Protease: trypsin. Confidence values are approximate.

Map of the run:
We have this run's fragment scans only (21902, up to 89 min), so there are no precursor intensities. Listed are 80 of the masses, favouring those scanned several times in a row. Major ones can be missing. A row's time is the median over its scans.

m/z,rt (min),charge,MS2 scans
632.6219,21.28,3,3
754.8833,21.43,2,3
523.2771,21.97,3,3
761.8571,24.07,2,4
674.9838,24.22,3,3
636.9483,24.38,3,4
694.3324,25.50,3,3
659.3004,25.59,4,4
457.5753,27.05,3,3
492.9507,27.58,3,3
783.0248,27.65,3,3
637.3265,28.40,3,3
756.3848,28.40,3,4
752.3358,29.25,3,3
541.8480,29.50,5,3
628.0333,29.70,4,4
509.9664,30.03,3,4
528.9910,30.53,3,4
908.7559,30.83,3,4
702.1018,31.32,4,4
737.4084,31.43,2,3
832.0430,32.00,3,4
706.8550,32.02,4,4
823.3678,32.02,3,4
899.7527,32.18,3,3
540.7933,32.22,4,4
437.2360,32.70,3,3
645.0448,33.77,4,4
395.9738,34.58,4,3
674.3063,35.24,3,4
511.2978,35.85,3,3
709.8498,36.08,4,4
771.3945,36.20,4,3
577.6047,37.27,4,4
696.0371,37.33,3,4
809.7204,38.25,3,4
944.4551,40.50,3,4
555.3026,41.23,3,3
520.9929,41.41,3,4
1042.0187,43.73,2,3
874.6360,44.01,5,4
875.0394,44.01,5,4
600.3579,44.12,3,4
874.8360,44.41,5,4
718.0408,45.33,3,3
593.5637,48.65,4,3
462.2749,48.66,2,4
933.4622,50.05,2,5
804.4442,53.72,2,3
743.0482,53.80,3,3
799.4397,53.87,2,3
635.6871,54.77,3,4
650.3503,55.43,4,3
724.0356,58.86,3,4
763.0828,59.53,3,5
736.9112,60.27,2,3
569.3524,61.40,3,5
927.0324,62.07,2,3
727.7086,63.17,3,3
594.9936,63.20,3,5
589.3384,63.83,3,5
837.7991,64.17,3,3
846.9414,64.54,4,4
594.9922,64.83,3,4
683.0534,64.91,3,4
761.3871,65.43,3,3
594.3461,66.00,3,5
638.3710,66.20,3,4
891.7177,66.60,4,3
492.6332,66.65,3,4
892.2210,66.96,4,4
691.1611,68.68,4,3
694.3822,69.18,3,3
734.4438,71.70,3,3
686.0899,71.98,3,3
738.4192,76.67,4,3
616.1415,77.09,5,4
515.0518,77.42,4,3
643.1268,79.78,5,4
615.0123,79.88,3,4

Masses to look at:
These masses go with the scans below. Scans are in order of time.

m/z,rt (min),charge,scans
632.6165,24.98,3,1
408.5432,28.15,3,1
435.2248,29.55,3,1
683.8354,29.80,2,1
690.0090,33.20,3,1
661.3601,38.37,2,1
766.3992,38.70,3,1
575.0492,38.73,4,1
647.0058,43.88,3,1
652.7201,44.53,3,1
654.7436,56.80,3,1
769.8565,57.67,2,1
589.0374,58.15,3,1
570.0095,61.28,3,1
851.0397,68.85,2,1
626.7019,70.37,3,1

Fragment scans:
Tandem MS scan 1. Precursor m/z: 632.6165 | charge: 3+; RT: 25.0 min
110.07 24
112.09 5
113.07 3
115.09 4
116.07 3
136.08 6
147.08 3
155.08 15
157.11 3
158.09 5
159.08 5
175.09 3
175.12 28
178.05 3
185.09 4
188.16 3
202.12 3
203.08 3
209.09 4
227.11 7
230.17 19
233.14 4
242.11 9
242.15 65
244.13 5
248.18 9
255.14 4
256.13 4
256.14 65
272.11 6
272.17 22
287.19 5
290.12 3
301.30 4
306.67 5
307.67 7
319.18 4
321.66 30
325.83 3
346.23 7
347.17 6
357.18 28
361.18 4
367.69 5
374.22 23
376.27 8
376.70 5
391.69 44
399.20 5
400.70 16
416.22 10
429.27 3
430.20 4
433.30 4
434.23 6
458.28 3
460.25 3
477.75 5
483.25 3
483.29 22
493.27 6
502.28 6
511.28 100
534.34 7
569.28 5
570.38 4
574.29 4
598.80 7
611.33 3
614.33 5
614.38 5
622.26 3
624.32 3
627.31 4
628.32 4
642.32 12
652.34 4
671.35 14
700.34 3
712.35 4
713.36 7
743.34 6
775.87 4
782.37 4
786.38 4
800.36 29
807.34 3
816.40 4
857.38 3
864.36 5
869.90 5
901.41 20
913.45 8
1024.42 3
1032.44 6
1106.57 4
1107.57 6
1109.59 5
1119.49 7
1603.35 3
Best hit: no reliable match

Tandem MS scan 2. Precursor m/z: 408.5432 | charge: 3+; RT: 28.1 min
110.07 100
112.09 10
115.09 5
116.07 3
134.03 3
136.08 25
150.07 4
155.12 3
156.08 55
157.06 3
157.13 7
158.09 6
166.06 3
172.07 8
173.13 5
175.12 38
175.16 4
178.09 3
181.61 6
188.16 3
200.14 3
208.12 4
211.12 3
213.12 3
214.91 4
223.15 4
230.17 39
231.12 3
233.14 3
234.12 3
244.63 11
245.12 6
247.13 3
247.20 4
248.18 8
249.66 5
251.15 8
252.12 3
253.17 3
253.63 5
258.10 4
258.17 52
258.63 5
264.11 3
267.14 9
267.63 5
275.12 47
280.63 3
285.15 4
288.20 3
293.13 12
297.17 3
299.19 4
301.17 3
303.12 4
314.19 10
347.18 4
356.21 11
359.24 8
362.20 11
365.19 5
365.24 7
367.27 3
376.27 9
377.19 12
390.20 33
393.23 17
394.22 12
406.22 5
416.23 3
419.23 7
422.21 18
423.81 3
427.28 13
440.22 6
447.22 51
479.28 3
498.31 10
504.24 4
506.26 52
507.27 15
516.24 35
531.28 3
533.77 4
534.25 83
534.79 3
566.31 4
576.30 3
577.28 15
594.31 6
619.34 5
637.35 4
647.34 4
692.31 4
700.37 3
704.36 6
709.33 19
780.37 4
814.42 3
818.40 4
Best hit: [+229.1629]-C[+57.0215]GSLGNIHH 99%
Peak identities: 110.07 [H immonium], 156.08 [y1], 172.07 [int GN], 223.15 [int IH-CO], 230.17 [cleaved tag], 251.15 [int IH], 252.12 [y4-NH3^2], 275.12 [y2-H2O], 280.63 [y5-NH3^2], 285.15 [int LGN], 293.13 [y2], 362.20 [a1], 365.19 [int NIH], 390.20 [b1], 406.22 [y3], 419.23 [a2], 422.21 [int GNIH], 447.22 [b2], 506.26 [a3], 516.24 [b3-H2O], 534.25 [b3], 577.28 [y5], 619.34 [a4], 647.34 [b4], 704.36 [b5], 818.40 [b6]

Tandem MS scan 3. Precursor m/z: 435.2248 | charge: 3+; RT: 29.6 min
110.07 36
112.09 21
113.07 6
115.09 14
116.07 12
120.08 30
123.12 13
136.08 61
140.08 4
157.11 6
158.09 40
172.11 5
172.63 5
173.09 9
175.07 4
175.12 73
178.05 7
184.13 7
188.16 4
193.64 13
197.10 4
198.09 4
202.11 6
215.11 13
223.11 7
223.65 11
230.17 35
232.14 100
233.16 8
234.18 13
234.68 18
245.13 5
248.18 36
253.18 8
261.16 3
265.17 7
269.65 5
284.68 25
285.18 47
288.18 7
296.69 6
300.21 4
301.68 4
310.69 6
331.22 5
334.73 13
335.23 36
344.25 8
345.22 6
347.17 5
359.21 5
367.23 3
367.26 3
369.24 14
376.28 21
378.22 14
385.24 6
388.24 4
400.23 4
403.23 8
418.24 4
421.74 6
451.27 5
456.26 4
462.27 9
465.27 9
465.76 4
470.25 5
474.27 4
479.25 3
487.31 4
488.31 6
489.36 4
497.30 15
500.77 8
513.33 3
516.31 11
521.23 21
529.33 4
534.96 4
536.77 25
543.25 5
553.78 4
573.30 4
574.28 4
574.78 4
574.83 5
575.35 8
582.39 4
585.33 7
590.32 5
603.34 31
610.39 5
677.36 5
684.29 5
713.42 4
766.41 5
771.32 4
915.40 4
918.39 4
Best hit: [+229.1629]-RFSYSSDGR 99%
Peak identities: 112.09 [R-NH3 immonium], 120.08 [F immonium], 136.08 [Y immonium], 157.11 [y1-H2O], 158.09 [y1-NH3], 175.12 [y1], 193.64 [b1^2], 215.11 [y2-NH3], 230.17 [cleaved tag], 232.14 [y2], 301.68 [b3-H2O^2], 310.69 [b3^2], 347.17 [y3], 470.25 [b6-H2O^2], 479.25 [b6^2], 516.31 [b2-NH3], 521.23 [y5], 536.77 [b7^2], 603.34 [b3-NH3], 684.29 [y6], 766.41 [b4-NH3], 771.32 [y7], 918.39 [y8]

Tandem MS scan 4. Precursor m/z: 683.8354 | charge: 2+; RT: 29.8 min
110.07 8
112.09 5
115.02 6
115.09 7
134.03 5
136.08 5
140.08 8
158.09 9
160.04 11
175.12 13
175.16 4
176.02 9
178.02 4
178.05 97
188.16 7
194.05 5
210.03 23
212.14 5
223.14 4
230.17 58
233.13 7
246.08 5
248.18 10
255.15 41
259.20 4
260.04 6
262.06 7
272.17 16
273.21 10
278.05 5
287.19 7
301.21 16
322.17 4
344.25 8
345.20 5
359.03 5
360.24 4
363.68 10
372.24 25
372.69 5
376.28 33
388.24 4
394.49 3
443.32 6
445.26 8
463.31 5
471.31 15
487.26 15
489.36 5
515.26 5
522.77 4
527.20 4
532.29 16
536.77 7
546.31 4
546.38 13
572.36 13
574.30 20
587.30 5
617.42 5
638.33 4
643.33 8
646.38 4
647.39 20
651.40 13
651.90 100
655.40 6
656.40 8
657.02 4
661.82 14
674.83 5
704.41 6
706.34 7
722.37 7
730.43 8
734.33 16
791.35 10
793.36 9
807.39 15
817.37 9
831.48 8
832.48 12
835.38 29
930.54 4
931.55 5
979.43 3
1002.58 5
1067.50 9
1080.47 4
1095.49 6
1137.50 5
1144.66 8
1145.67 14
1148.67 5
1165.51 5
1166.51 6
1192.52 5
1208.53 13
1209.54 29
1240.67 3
Best hit: [+229.1629]-GTGEC[+57.0215]TPYPR 99%
Peak identities: 112.09 [R-NH3 immonium], 136.08 [Y immonium], 158.09 [y1-NH3], 175.12 [y1], 230.17 [cleaved tag], 255.15 [y2-NH3], 259.20 [a1], 272.17 [y2], 287.19 [b1], 360.24 [a2], 388.24 [b2], 445.26 [b3], 515.26 [y4-NH3], 532.29 [y4], 546.31 [a4], 574.30 [b4], 674.83 [precursor-H2O^2], 706.34 [a5], 734.33 [b5], 793.36 [y6], 807.39 [a6], 817.37 [b6-H2O], 835.38 [b6], 979.43 [y8], 1067.50 [a8], 1080.47 [y9], 1095.49 [b8]

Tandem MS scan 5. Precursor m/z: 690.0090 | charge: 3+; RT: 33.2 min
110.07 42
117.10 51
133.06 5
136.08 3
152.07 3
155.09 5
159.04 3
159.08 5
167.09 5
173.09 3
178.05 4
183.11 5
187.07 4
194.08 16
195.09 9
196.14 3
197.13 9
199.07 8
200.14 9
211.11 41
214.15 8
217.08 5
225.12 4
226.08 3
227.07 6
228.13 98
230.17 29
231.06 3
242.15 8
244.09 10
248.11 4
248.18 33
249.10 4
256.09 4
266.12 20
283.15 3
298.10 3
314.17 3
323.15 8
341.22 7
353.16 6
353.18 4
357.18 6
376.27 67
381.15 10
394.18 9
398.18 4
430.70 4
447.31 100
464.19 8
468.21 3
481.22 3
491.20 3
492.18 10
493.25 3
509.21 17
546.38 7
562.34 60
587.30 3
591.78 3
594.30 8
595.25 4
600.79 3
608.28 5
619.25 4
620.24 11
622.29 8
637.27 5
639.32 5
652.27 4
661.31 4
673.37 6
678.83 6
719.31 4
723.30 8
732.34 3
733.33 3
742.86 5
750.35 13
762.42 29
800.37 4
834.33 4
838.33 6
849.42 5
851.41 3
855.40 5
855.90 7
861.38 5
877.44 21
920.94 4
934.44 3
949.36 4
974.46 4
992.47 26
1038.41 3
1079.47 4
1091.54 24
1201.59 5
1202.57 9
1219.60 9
Best hit: VQIQDAGHQVDDAEDAK[+229.1629] 99%
Peak identities: 110.07 [H immonium], 159.08 [int DA-CO], 167.09 [int GH-CO], 187.07 [int DA], 195.09 [int GH], 200.14 [a2], 211.11 [b2-NH3], 214.15 [int QI-CO], 228.13 [b2], 230.17 [cleaved tag], 231.06 [int DD], 242.15 [int QI], 244.09 [int QD], 266.12 [int HQ], 323.15 [int GHQ], 341.22 [b3], 357.18 [int IQD], 376.27 [y1], 381.15 [int DAGH], 394.18 [int AGHQ], 447.31 [y2], 562.34 [y3], 673.37 [y4-H2O], 678.83 [y10^2], 742.86 [y12^2], 762.42 [y5], 800.37 [y13^2], 849.42 [b8], 855.40 [y14-H2O^2], 855.90 [y14-NH3^2], 877.44 [y6], 920.94 [y15^2], 974.46 [y7-H2O], 992.47 [y7], 1091.54 [y8], 1201.59 [y9-H2O], 1202.57 [y9-NH3], 1219.60 [y9]

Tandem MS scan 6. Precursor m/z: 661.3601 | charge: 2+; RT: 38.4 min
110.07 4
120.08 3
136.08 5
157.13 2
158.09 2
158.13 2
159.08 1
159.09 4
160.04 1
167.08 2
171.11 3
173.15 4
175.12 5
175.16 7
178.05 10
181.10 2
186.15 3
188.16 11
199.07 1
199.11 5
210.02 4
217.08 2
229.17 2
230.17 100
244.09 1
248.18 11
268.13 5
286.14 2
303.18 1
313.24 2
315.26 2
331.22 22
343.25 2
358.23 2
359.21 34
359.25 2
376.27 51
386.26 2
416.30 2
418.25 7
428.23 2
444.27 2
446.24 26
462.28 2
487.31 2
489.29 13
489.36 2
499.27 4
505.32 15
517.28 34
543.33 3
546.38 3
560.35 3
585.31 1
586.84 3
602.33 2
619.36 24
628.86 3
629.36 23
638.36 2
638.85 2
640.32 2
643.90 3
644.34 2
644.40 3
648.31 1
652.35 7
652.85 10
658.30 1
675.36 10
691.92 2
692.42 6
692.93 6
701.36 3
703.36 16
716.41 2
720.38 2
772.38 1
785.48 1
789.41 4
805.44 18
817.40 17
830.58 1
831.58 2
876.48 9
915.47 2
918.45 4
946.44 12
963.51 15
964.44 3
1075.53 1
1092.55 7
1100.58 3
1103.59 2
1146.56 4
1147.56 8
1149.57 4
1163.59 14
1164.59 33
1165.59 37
Best hit: [+229.1629]-ESAWNEK[+229.1629] 99%
Peak identities: 159.08 [int SA], 159.09 [W immonium], 230.17 [cleaved tag], 244.09 [int NE], 331.22 [a1], 359.21 [b1], 359.25 [y1-NH3], 376.27 [y1], 418.25 [a2], 428.23 [b2-H2O], 446.24 [b2], 487.31 [y2-H2O], 489.29 [a3], 499.27 [b3-H2O], 505.32 [y2], 517.28 [b3], 602.33 [y3-NH3], 619.36 [y3], 652.35 [precursor-H2O^2], 652.85 [precursor-NH3^2], 675.36 [a4], 703.36 [b4], 789.41 [a5], 805.44 [y4], 817.40 [b5], 876.48 [y5], 918.45 [a6], 946.44 [b6], 963.51 [y6]

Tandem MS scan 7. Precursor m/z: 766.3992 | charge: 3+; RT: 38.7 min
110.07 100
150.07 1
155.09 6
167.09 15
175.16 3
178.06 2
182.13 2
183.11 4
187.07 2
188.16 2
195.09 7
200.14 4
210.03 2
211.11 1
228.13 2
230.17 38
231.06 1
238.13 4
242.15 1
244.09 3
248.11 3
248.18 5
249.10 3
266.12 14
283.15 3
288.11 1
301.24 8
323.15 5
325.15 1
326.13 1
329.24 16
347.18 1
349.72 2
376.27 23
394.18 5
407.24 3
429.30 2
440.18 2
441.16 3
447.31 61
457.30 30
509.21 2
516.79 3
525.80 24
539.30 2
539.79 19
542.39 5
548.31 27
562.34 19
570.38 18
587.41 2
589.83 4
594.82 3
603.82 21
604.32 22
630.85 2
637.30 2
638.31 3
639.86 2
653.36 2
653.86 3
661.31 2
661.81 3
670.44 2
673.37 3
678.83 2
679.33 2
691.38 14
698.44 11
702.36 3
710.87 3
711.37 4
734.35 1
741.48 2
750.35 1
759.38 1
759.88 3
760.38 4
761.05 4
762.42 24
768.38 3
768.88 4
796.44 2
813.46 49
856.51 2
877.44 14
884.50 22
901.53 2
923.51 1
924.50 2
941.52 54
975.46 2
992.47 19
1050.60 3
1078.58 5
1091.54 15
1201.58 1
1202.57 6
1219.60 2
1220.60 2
Compared with scan 5, this peptide measures about 229.17 Da heavier. The peaks in common include scan 5's y2, y3, y5, y6, y7, y8, y9 and y10^2. Moved by the same mass: scan 5's b2 to 457.30, b3 to 570.38, b8 to 1078.58.
Best hit: [+229.1629]-VQIQDAGHQVDDAEDAK[+229.1629] 99%
Peak identities: 110.07 [H immonium], 167.09 [int GH-CO], 187.07 [int DA], 195.09 [int GH], 200.14 [int QV-CO], 228.13 [int QV], 230.17 [cleaved tag], 231.06 [int DD], 238.13 [int HQ-CO], 242.15 [int QI], 244.09 [int QD], 266.12 [int HQ], 301.24 [a1], 323.15 [int GHQ], 329.24 [b1], 376.27 [y1], 394.18 [int AGHQ], 429.30 [a2], 447.31 [y2], 457.30 [b2], 539.79 [b8^2], 542.39 [a3], 562.34 [y3], 570.38 [b3], 594.82 [b9-H2O^2], 603.82 [b9^2], 604.32 [b9^2 isotope], 653.36 [b10^2], 670.44 [a4], 673.37 [y4-H2O], 678.83 [y10^2], 679.33 [y10^2 isotope], 691.38 [y4], 698.44 [b4], 710.87 [b11^2], 711.37 [b11^2 isotope], 734.35 [y12-NH3^2], 759.38 [b12-H2O^2], 759.88 [b12-NH3^2], 760.38 [b12-NH3^2 isotope], 762.42 [y5], 768.38 [b12^2], 768.88 [b12^2 isotope], 796.44 [b5-NH3], 813.46 [b5], 856.51 [a6], 877.44 [y6], 884.50 [b6], 923.51 [b7-H2O], 924.50 [b7-NH3], 941.52 [b7], 992.47 [y7], 1078.58 [b8], 1091.54 [y8], 1201.58 [y9-H2O], 1202.57 [y9-NH3], 1219.60 [y9], 1220.60 [y9 isotope]

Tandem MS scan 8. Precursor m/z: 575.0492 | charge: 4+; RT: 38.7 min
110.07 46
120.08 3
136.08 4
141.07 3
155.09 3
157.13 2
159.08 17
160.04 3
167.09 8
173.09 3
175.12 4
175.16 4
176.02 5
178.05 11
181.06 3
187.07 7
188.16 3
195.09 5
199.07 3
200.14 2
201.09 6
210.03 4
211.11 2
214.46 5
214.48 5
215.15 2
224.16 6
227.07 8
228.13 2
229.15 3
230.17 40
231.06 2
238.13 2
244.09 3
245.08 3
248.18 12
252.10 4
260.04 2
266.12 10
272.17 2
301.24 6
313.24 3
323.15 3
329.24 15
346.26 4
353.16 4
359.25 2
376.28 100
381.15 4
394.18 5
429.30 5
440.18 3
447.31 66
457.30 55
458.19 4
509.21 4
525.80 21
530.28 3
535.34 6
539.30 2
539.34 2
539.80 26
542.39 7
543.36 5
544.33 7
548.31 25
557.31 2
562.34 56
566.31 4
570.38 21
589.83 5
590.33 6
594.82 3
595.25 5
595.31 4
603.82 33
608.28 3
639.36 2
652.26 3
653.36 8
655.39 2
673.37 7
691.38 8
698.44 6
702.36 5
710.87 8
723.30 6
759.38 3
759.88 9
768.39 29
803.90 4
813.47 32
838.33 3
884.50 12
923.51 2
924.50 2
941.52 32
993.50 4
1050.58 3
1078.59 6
The same neutral mass as scan 7, at another charge and at about the same time. The peaks in common include that scan's b9^2, b10^2, b11^2, b12^2, y1, y2, y3 and y4.
Best hit: [+229.1629]-VQIQDAGHQVDDAEDAK[+229.1629] 99%
Peak identities: 110.07 [H immonium], 159.08 [int DA-CO], 167.09 [int GH-CO], 173.09 [int AE-CO], 187.07 [int DA], 195.09 [int GH], 200.14 [int QV-CO], 201.09 [int AE], 224.16 [y2^2], 227.07 [int ED-H2O], 228.13 [int QV], 230.17 [cleaved tag], 231.06 [int DD], 238.13 [int HQ-CO], 244.09 [int QD], 245.08 [int ED], 266.12 [int HQ], 301.24 [a1], 323.15 [int GHQ], 329.24 [b1], 359.25 [y1-NH3], 376.28 [y1], 381.15 [int DAGH], 394.18 [int AGHQ], 429.30 [a2], 447.31 [y2], 457.30 [b2], 458.19 [int QVDD], 539.80 [b8^2], 542.39 [a3], 544.33 [y3-H2O], 562.34 [y3], 570.38 [b3], 594.82 [b9-H2O^2], 595.31 [b9-NH3^2], 603.82 [b9^2], 653.36 [b10^2], 673.37 [y4-H2O], 691.38 [y4], 698.44 [b4], 702.36 [b11-NH3^2], 710.87 [b11^2], 759.38 [b12-H2O^2], 759.88 [b12-NH3^2], 768.39 [b12^2], 803.90 [b13^2], 813.47 [b5], 884.50 [b6], 923.51 [b7-H2O], 924.50 [b7-NH3], 941.52 [b7], 1050.58 [a8], 1078.59 [b8]

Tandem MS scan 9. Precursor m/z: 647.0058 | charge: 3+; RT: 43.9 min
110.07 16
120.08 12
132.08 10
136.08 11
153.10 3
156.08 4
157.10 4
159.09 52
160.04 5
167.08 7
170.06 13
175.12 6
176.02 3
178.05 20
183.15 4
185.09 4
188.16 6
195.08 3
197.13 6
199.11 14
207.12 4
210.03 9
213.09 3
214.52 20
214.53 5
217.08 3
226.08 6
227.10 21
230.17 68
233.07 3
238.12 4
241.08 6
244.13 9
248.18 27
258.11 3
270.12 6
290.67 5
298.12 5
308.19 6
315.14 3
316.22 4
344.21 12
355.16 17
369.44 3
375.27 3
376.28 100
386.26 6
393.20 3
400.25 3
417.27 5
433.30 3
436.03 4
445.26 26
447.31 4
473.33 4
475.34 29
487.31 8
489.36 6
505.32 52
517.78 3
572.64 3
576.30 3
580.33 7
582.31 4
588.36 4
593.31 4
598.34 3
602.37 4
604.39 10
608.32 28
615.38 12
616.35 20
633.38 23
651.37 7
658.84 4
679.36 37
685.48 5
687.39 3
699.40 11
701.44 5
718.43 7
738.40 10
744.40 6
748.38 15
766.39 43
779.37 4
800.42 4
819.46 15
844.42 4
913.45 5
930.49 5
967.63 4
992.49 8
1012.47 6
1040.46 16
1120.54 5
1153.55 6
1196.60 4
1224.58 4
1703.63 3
Best hit: [+229.1629]-NTYASPEQWQEK[+229.1629] 99%
Peak identities: 136.08 [Y immonium], 157.10 [int SP-CO], 159.09 [W immonium], 167.08 [int SP-H2O], 185.09 [int SP], 199.11 [int PE-CO], 227.10 [int PE], 230.17 [cleaved tag], 258.11 [int EQ], 308.19 [y3-H2O^2], 315.14 [int QW], 316.22 [a1], 344.21 [b1], 355.16 [int PEQ], 376.28 [y1], 417.27 [a2], 445.26 [b2], 487.31 [y2-H2O], 505.32 [y2], 580.33 [a3], 608.32 [b3], 616.35 [y3-NH3], 633.38 [y3], 651.37 [a4], 679.36 [b4], 738.40 [a5], 748.38 [b5-H2O], 766.39 [b5], 819.46 [y4], 930.49 [y5-NH3], 992.49 [b7], 1120.54 [b8]

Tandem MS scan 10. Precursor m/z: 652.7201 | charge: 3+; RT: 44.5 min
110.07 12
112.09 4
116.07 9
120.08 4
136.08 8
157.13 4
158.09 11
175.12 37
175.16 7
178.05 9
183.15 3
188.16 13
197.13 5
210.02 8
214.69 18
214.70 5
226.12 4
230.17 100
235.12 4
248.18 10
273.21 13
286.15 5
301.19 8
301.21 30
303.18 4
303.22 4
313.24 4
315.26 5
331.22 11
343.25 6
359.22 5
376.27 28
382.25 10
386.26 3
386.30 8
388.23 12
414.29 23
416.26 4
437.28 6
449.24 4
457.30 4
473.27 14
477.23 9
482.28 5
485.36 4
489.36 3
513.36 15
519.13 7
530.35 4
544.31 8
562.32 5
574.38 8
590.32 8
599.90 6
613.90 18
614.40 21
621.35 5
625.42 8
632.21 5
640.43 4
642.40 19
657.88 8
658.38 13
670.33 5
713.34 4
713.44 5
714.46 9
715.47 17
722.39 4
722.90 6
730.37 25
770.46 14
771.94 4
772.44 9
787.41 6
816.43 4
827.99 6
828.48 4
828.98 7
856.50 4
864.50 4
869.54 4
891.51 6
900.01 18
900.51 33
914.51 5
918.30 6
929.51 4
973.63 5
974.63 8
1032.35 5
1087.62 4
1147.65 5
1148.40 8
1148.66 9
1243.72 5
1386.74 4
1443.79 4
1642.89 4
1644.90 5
Best hit: [+229.1629]-ALVEAGVK[+229.1629]PC[+57.0215]GLGAR 99%
Peak identities: 112.09 [R-NH3 immonium], 158.09 [y1-NH3], 175.12 [y1], 230.17 [cleaved tag], 273.21 [a1], 286.15 [y3-NH3], 301.21 [b1], 303.18 [y3], 386.30 [a2], 414.29 [b2], 416.26 [y4], 485.36 [a3], 513.36 [b3], 544.31 [y8^2], 613.90 [b8^2], 614.40 [b8^2 isotope], 642.40 [b4], 657.88 [y11^2], 713.34 [y7-NH3], 713.44 [b5], 722.39 [y12^2], 722.90 [y12^2 isotope], 730.37 [y7], 770.46 [b6], 771.94 [y13^2], 828.48 [y14^2], 828.98 [y14^2 isotope], 869.54 [b7], 891.51 [b14^2], 1087.62 [y8], 1243.72 [y10], 1443.79 [y12]

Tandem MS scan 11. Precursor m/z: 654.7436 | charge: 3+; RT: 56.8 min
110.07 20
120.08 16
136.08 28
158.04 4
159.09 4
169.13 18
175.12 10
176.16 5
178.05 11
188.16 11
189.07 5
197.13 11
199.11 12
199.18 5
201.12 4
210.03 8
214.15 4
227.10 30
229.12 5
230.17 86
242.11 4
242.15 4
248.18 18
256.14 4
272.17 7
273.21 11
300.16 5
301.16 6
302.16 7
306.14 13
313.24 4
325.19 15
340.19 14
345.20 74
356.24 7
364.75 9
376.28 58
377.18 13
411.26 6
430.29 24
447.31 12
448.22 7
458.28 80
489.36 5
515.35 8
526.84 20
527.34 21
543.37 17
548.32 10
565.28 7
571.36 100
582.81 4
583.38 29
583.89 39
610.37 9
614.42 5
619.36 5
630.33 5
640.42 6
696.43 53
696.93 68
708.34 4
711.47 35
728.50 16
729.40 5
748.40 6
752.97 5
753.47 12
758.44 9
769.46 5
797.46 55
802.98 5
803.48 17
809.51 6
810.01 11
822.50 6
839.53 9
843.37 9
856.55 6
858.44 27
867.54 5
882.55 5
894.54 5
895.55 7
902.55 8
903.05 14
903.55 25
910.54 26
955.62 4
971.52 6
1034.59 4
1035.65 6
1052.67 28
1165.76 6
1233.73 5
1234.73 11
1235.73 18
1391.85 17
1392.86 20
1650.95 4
Best hit: [+229.1629]-DLLPELPVQPVRK[+229.1629] 99%
Peak identities: 169.13 [int PV-CO], 197.13 [int PV], 199.11 [int PE-CO], 227.10 [int PE], 230.17 [cleaved tag], 325.19 [int PVQ], 340.19 [int LPE], 345.20 [b1], 356.24 [y4-NH3^2], 364.75 [y4^2], 376.28 [y1], 430.29 [a2], 458.28 [b2], 515.35 [y2-NH3], 526.84 [y7^2], 527.34 [y7^2 isotope], 543.37 [a3], 571.36 [b3], 583.38 [y8^2], 583.89 [y8^2 isotope], 614.42 [y3-NH3], 696.43 [y10^2], 696.93 [y10^2 isotope], 711.47 [y4-NH3], 728.50 [y4], 752.97 [y11^2], 797.46 [b5], 809.51 [y12^2], 810.01 [y12^2 isotope], 839.53 [y5-NH3], 856.55 [y5], 882.55 [a6], 910.54 [b6], 955.62 [y6], 1035.65 [y7-NH3], 1052.67 [y7], 1165.76 [y8], 1234.73 [b9], 1391.85 [y10], 1392.86 [y10 isotope]

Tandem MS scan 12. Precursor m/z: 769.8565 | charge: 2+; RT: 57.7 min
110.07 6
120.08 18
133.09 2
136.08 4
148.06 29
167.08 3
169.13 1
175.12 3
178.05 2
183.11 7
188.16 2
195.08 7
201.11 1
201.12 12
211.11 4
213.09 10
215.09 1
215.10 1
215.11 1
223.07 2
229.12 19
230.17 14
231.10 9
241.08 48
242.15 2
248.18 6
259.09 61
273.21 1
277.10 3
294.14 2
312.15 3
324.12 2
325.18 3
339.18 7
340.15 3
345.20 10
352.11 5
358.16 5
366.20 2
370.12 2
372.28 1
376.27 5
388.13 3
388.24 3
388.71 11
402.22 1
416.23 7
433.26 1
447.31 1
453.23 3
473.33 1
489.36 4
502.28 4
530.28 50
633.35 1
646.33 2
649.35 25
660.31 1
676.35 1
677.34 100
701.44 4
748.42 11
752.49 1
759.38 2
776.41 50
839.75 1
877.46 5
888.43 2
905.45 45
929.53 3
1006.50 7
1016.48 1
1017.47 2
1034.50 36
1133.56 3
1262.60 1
Best hit: [+229.1629]-DANFVEEVEEE 99%
Peak identities: 120.08 [F immonium], 148.06 [y1], 201.12 [int VE-CO], 211.11 [int VE-H2O], 229.12 [int VE], 230.17 [cleaved tag], 259.09 [y2-H2O], 277.10 [y2], 340.15 [int VEE-H2O], 345.20 [b1], 358.16 [int VEE], 388.13 [y3-H2O], 388.24 [a2], 416.23 [b2], 502.28 [a3], 530.28 [b3], 649.35 [a4], 660.31 [b4-NH3], 677.34 [b4], 748.42 [a5], 759.38 [b5-NH3], 776.41 [b5], 877.46 [a6], 888.43 [b6-NH3], 905.45 [b6], 1006.50 [a7], 1016.48 [b7-H2O], 1017.47 [b7-NH3], 1034.50 [b7], 1133.56 [b8], 1262.60 [b9]

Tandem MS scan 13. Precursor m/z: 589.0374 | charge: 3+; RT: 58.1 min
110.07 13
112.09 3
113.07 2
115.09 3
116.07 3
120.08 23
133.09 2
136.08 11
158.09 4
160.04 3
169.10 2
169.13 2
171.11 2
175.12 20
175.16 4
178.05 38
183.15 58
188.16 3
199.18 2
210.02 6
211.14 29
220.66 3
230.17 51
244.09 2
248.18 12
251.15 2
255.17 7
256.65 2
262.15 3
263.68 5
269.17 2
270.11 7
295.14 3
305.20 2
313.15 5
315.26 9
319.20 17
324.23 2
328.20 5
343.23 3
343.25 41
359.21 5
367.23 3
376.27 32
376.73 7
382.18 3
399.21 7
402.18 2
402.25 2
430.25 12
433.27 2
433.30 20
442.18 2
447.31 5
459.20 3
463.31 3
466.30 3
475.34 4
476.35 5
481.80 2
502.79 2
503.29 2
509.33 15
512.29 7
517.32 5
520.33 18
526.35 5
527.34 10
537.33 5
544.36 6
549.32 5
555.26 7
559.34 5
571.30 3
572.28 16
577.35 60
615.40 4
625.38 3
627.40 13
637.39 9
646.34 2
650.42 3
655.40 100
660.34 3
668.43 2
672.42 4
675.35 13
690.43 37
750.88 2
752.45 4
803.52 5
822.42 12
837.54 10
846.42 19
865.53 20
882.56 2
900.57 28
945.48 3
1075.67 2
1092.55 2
Best hit: [+229.1629]-LPSQPLPIIGSGK[+229.1629] 99%
Peak identities: 171.11 [int IG], 183.15 [int PL-CO], 211.14 [int PL], 230.17 [cleaved tag], 295.14 [int PSQ-H2O], 313.15 [int PSQ], 315.26 [a1], 324.23 [int LPI], 343.25 [b1], 376.27 [y1], 433.30 [y2], 509.33 [b3-H2O], 520.33 [y3], 527.34 [b3], 559.34 [y4-H2O], 577.35 [y4], 627.40 [a4], 637.39 [b4-H2O], 655.40 [b4], 672.42 [y5-H2O], 690.43 [y5], 752.45 [b5], 803.52 [y6], 837.54 [a6], 865.53 [b6], 882.56 [y7-H2O], 900.57 [y7], 1075.67 [b8]

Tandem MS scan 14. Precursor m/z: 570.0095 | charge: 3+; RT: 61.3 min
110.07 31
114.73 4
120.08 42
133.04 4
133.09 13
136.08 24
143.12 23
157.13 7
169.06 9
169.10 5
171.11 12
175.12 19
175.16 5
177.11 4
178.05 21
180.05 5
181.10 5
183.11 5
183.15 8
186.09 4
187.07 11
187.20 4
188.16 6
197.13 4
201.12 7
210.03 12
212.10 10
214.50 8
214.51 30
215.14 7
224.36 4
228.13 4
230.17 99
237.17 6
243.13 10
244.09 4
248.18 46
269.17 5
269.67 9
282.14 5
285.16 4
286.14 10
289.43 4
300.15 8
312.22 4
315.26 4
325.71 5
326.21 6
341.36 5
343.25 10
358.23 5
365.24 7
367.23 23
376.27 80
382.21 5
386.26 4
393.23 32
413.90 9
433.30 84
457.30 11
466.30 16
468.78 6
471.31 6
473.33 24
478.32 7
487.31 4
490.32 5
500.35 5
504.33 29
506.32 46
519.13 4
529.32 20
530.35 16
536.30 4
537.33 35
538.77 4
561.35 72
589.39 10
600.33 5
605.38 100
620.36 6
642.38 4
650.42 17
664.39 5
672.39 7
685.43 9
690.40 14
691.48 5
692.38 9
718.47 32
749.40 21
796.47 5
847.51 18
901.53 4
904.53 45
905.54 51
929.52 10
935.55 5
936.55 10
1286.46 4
Best hit: [+229.1629]-YISGRVLEAGGK[+229.1629] 90%; alternatively [+229.1629]-YIVIEGLEGAGK[+229.1629] selected as M+1 5%
Peak identities (top candidate): 136.08 [Y immonium], 186.09 [int AGG], 230.17 [cleaved tag], 365.24 [a1], 376.27 [y1], 393.23 [b1], 433.30 [y2], 478.32 [a2], 506.32 [b2], 561.35 [y4], 672.39 [y5-H2O], 690.40 [y5], 905.54 [b6]
Likely interfering peptide: [+229.1629]-HVAILGDLQGPK[+229.1629], charge 3, m/z 569.35; its peaks: 466.30 [b2], 473.33 [y2], 530.35 [y3], 537.33 [b3], 650.42 [b4], 935.55 [b7]

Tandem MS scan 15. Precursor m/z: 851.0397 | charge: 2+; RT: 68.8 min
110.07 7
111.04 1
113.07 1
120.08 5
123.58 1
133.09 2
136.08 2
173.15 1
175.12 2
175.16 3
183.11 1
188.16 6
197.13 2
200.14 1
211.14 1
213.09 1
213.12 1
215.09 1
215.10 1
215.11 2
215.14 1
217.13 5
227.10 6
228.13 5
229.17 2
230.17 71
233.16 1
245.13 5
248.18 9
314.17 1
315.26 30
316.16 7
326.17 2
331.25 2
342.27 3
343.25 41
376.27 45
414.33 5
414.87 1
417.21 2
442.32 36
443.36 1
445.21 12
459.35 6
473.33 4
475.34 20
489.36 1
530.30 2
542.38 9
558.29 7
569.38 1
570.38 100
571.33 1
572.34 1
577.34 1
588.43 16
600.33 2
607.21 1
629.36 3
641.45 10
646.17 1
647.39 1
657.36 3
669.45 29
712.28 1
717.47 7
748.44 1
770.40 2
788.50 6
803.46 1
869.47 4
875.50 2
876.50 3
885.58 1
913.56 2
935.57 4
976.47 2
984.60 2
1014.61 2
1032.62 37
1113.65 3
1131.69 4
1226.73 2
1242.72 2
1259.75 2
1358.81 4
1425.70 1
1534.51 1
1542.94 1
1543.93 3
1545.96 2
Best hit: [+229.1629]-IVQVPFAELVK[+229.1629] 99%
Peak identities: 120.08 [F immonium], 197.13 [int VP], 200.14 [int VQ-CO], 217.13 [int PF-CO], 228.13 [int VQ], 230.17 [cleaved tag], 245.13 [int PF], 314.17 [int AEL], 315.26 [a1], 316.16 [int PFA], 343.25 [b1], 376.27 [y1], 414.33 [a2], 442.32 [b2], 445.21 [int PFAE], 475.34 [y2], 542.38 [a3], 558.29 [int PFAEL], 570.38 [b3], 588.43 [y3], 641.45 [a4], 657.36 [int PFAELV], 669.45 [b4], 717.47 [y4], 788.50 [y5], 885.58 [a6], 913.56 [b6], 935.57 [y6], 984.60 [b7], 1014.61 [y7-H2O], 1032.62 [y7], 1113.65 [b8], 1131.69 [y8], 1226.73 [b9], 1242.72 [y9-NH3], 1259.75 [y9], 1358.81 [y10]

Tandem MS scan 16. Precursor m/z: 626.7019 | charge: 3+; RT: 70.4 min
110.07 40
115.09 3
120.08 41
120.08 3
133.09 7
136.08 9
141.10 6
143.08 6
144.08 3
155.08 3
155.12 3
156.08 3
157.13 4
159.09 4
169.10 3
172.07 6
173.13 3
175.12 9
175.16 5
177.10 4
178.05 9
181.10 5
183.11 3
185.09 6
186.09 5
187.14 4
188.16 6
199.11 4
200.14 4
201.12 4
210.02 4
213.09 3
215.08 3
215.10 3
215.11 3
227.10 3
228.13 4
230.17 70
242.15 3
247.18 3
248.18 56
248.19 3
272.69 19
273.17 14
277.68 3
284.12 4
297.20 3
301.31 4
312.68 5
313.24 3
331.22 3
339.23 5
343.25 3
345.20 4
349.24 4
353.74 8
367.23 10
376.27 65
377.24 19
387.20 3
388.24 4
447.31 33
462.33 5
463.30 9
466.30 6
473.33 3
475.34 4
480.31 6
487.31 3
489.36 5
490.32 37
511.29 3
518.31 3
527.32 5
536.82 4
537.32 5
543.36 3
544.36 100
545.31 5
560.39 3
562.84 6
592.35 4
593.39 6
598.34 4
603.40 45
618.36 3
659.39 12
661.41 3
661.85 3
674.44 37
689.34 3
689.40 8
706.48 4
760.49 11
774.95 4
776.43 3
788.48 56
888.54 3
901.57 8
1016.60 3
Best hit: [+229.1629]-FLLANLNGFDPAK[+229.1629] 99%
Peak identities: 120.08 [F immonium], 141.10 [int PA-CO], 144.08 [int NG-CO], 169.10 [int PA], 172.07 [int NG], 185.09 [int DP-CO], 186.09 [int AN], 200.14 [int NL-CO], 213.09 [int DP], 228.13 [int NL], 230.17 [cleaved tag], 272.69 [y3^2], 284.12 [int DPA], 349.24 [a1], 376.27 [y1], 377.24 [b1], 447.31 [y2], 462.33 [a2], 490.32 [b2], 544.36 [y3], 603.40 [b3], 659.39 [y4], 674.44 [b4], 760.49 [a5], 788.48 [b5], 901.57 [b6]

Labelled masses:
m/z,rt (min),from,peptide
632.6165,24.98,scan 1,unknown
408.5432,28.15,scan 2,[+229.1629]-C[+57.0215]GSLGNIHH
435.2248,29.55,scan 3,[+229.1629]-RFSYSSDGR
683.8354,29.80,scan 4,[+229.1629]-GTGEC[+57.0215]TPYPR
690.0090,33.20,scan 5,VQIQDAGHQVDDAEDAK[+229.1629]
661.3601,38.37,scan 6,[+229.1629]-ESAWNEK[+229.1629]
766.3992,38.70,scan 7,[+229.1629]-VQIQDAGHQVDDAEDAK[+229.1629]
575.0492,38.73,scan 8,[+229.1629]-VQIQDAGHQVDDAEDAK[+229.1629]
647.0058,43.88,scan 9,[+229.1629]-NTYASPEQWQEK[+229.1629]
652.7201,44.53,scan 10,[+229.1629]-ALVEAGVK[+229.1629]PC[+57.0215]GLGAR
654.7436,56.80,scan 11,[+229.1629]-DLLPELPVQPVRK[+229.1629]
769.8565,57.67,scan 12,[+229.1629]-DANFVEEVEEE
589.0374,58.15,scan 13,[+229.1629]-LPSQPLPIIGSGK[+229.1629]
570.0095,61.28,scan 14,[+229.1629]-YISGRVLEAGGK[+229.1629]
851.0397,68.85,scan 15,[+229.1629]-IVQVPFAELVK[+229.1629]
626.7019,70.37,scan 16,[+229.1629]-FLLANLNGFDPAK[+229.1629]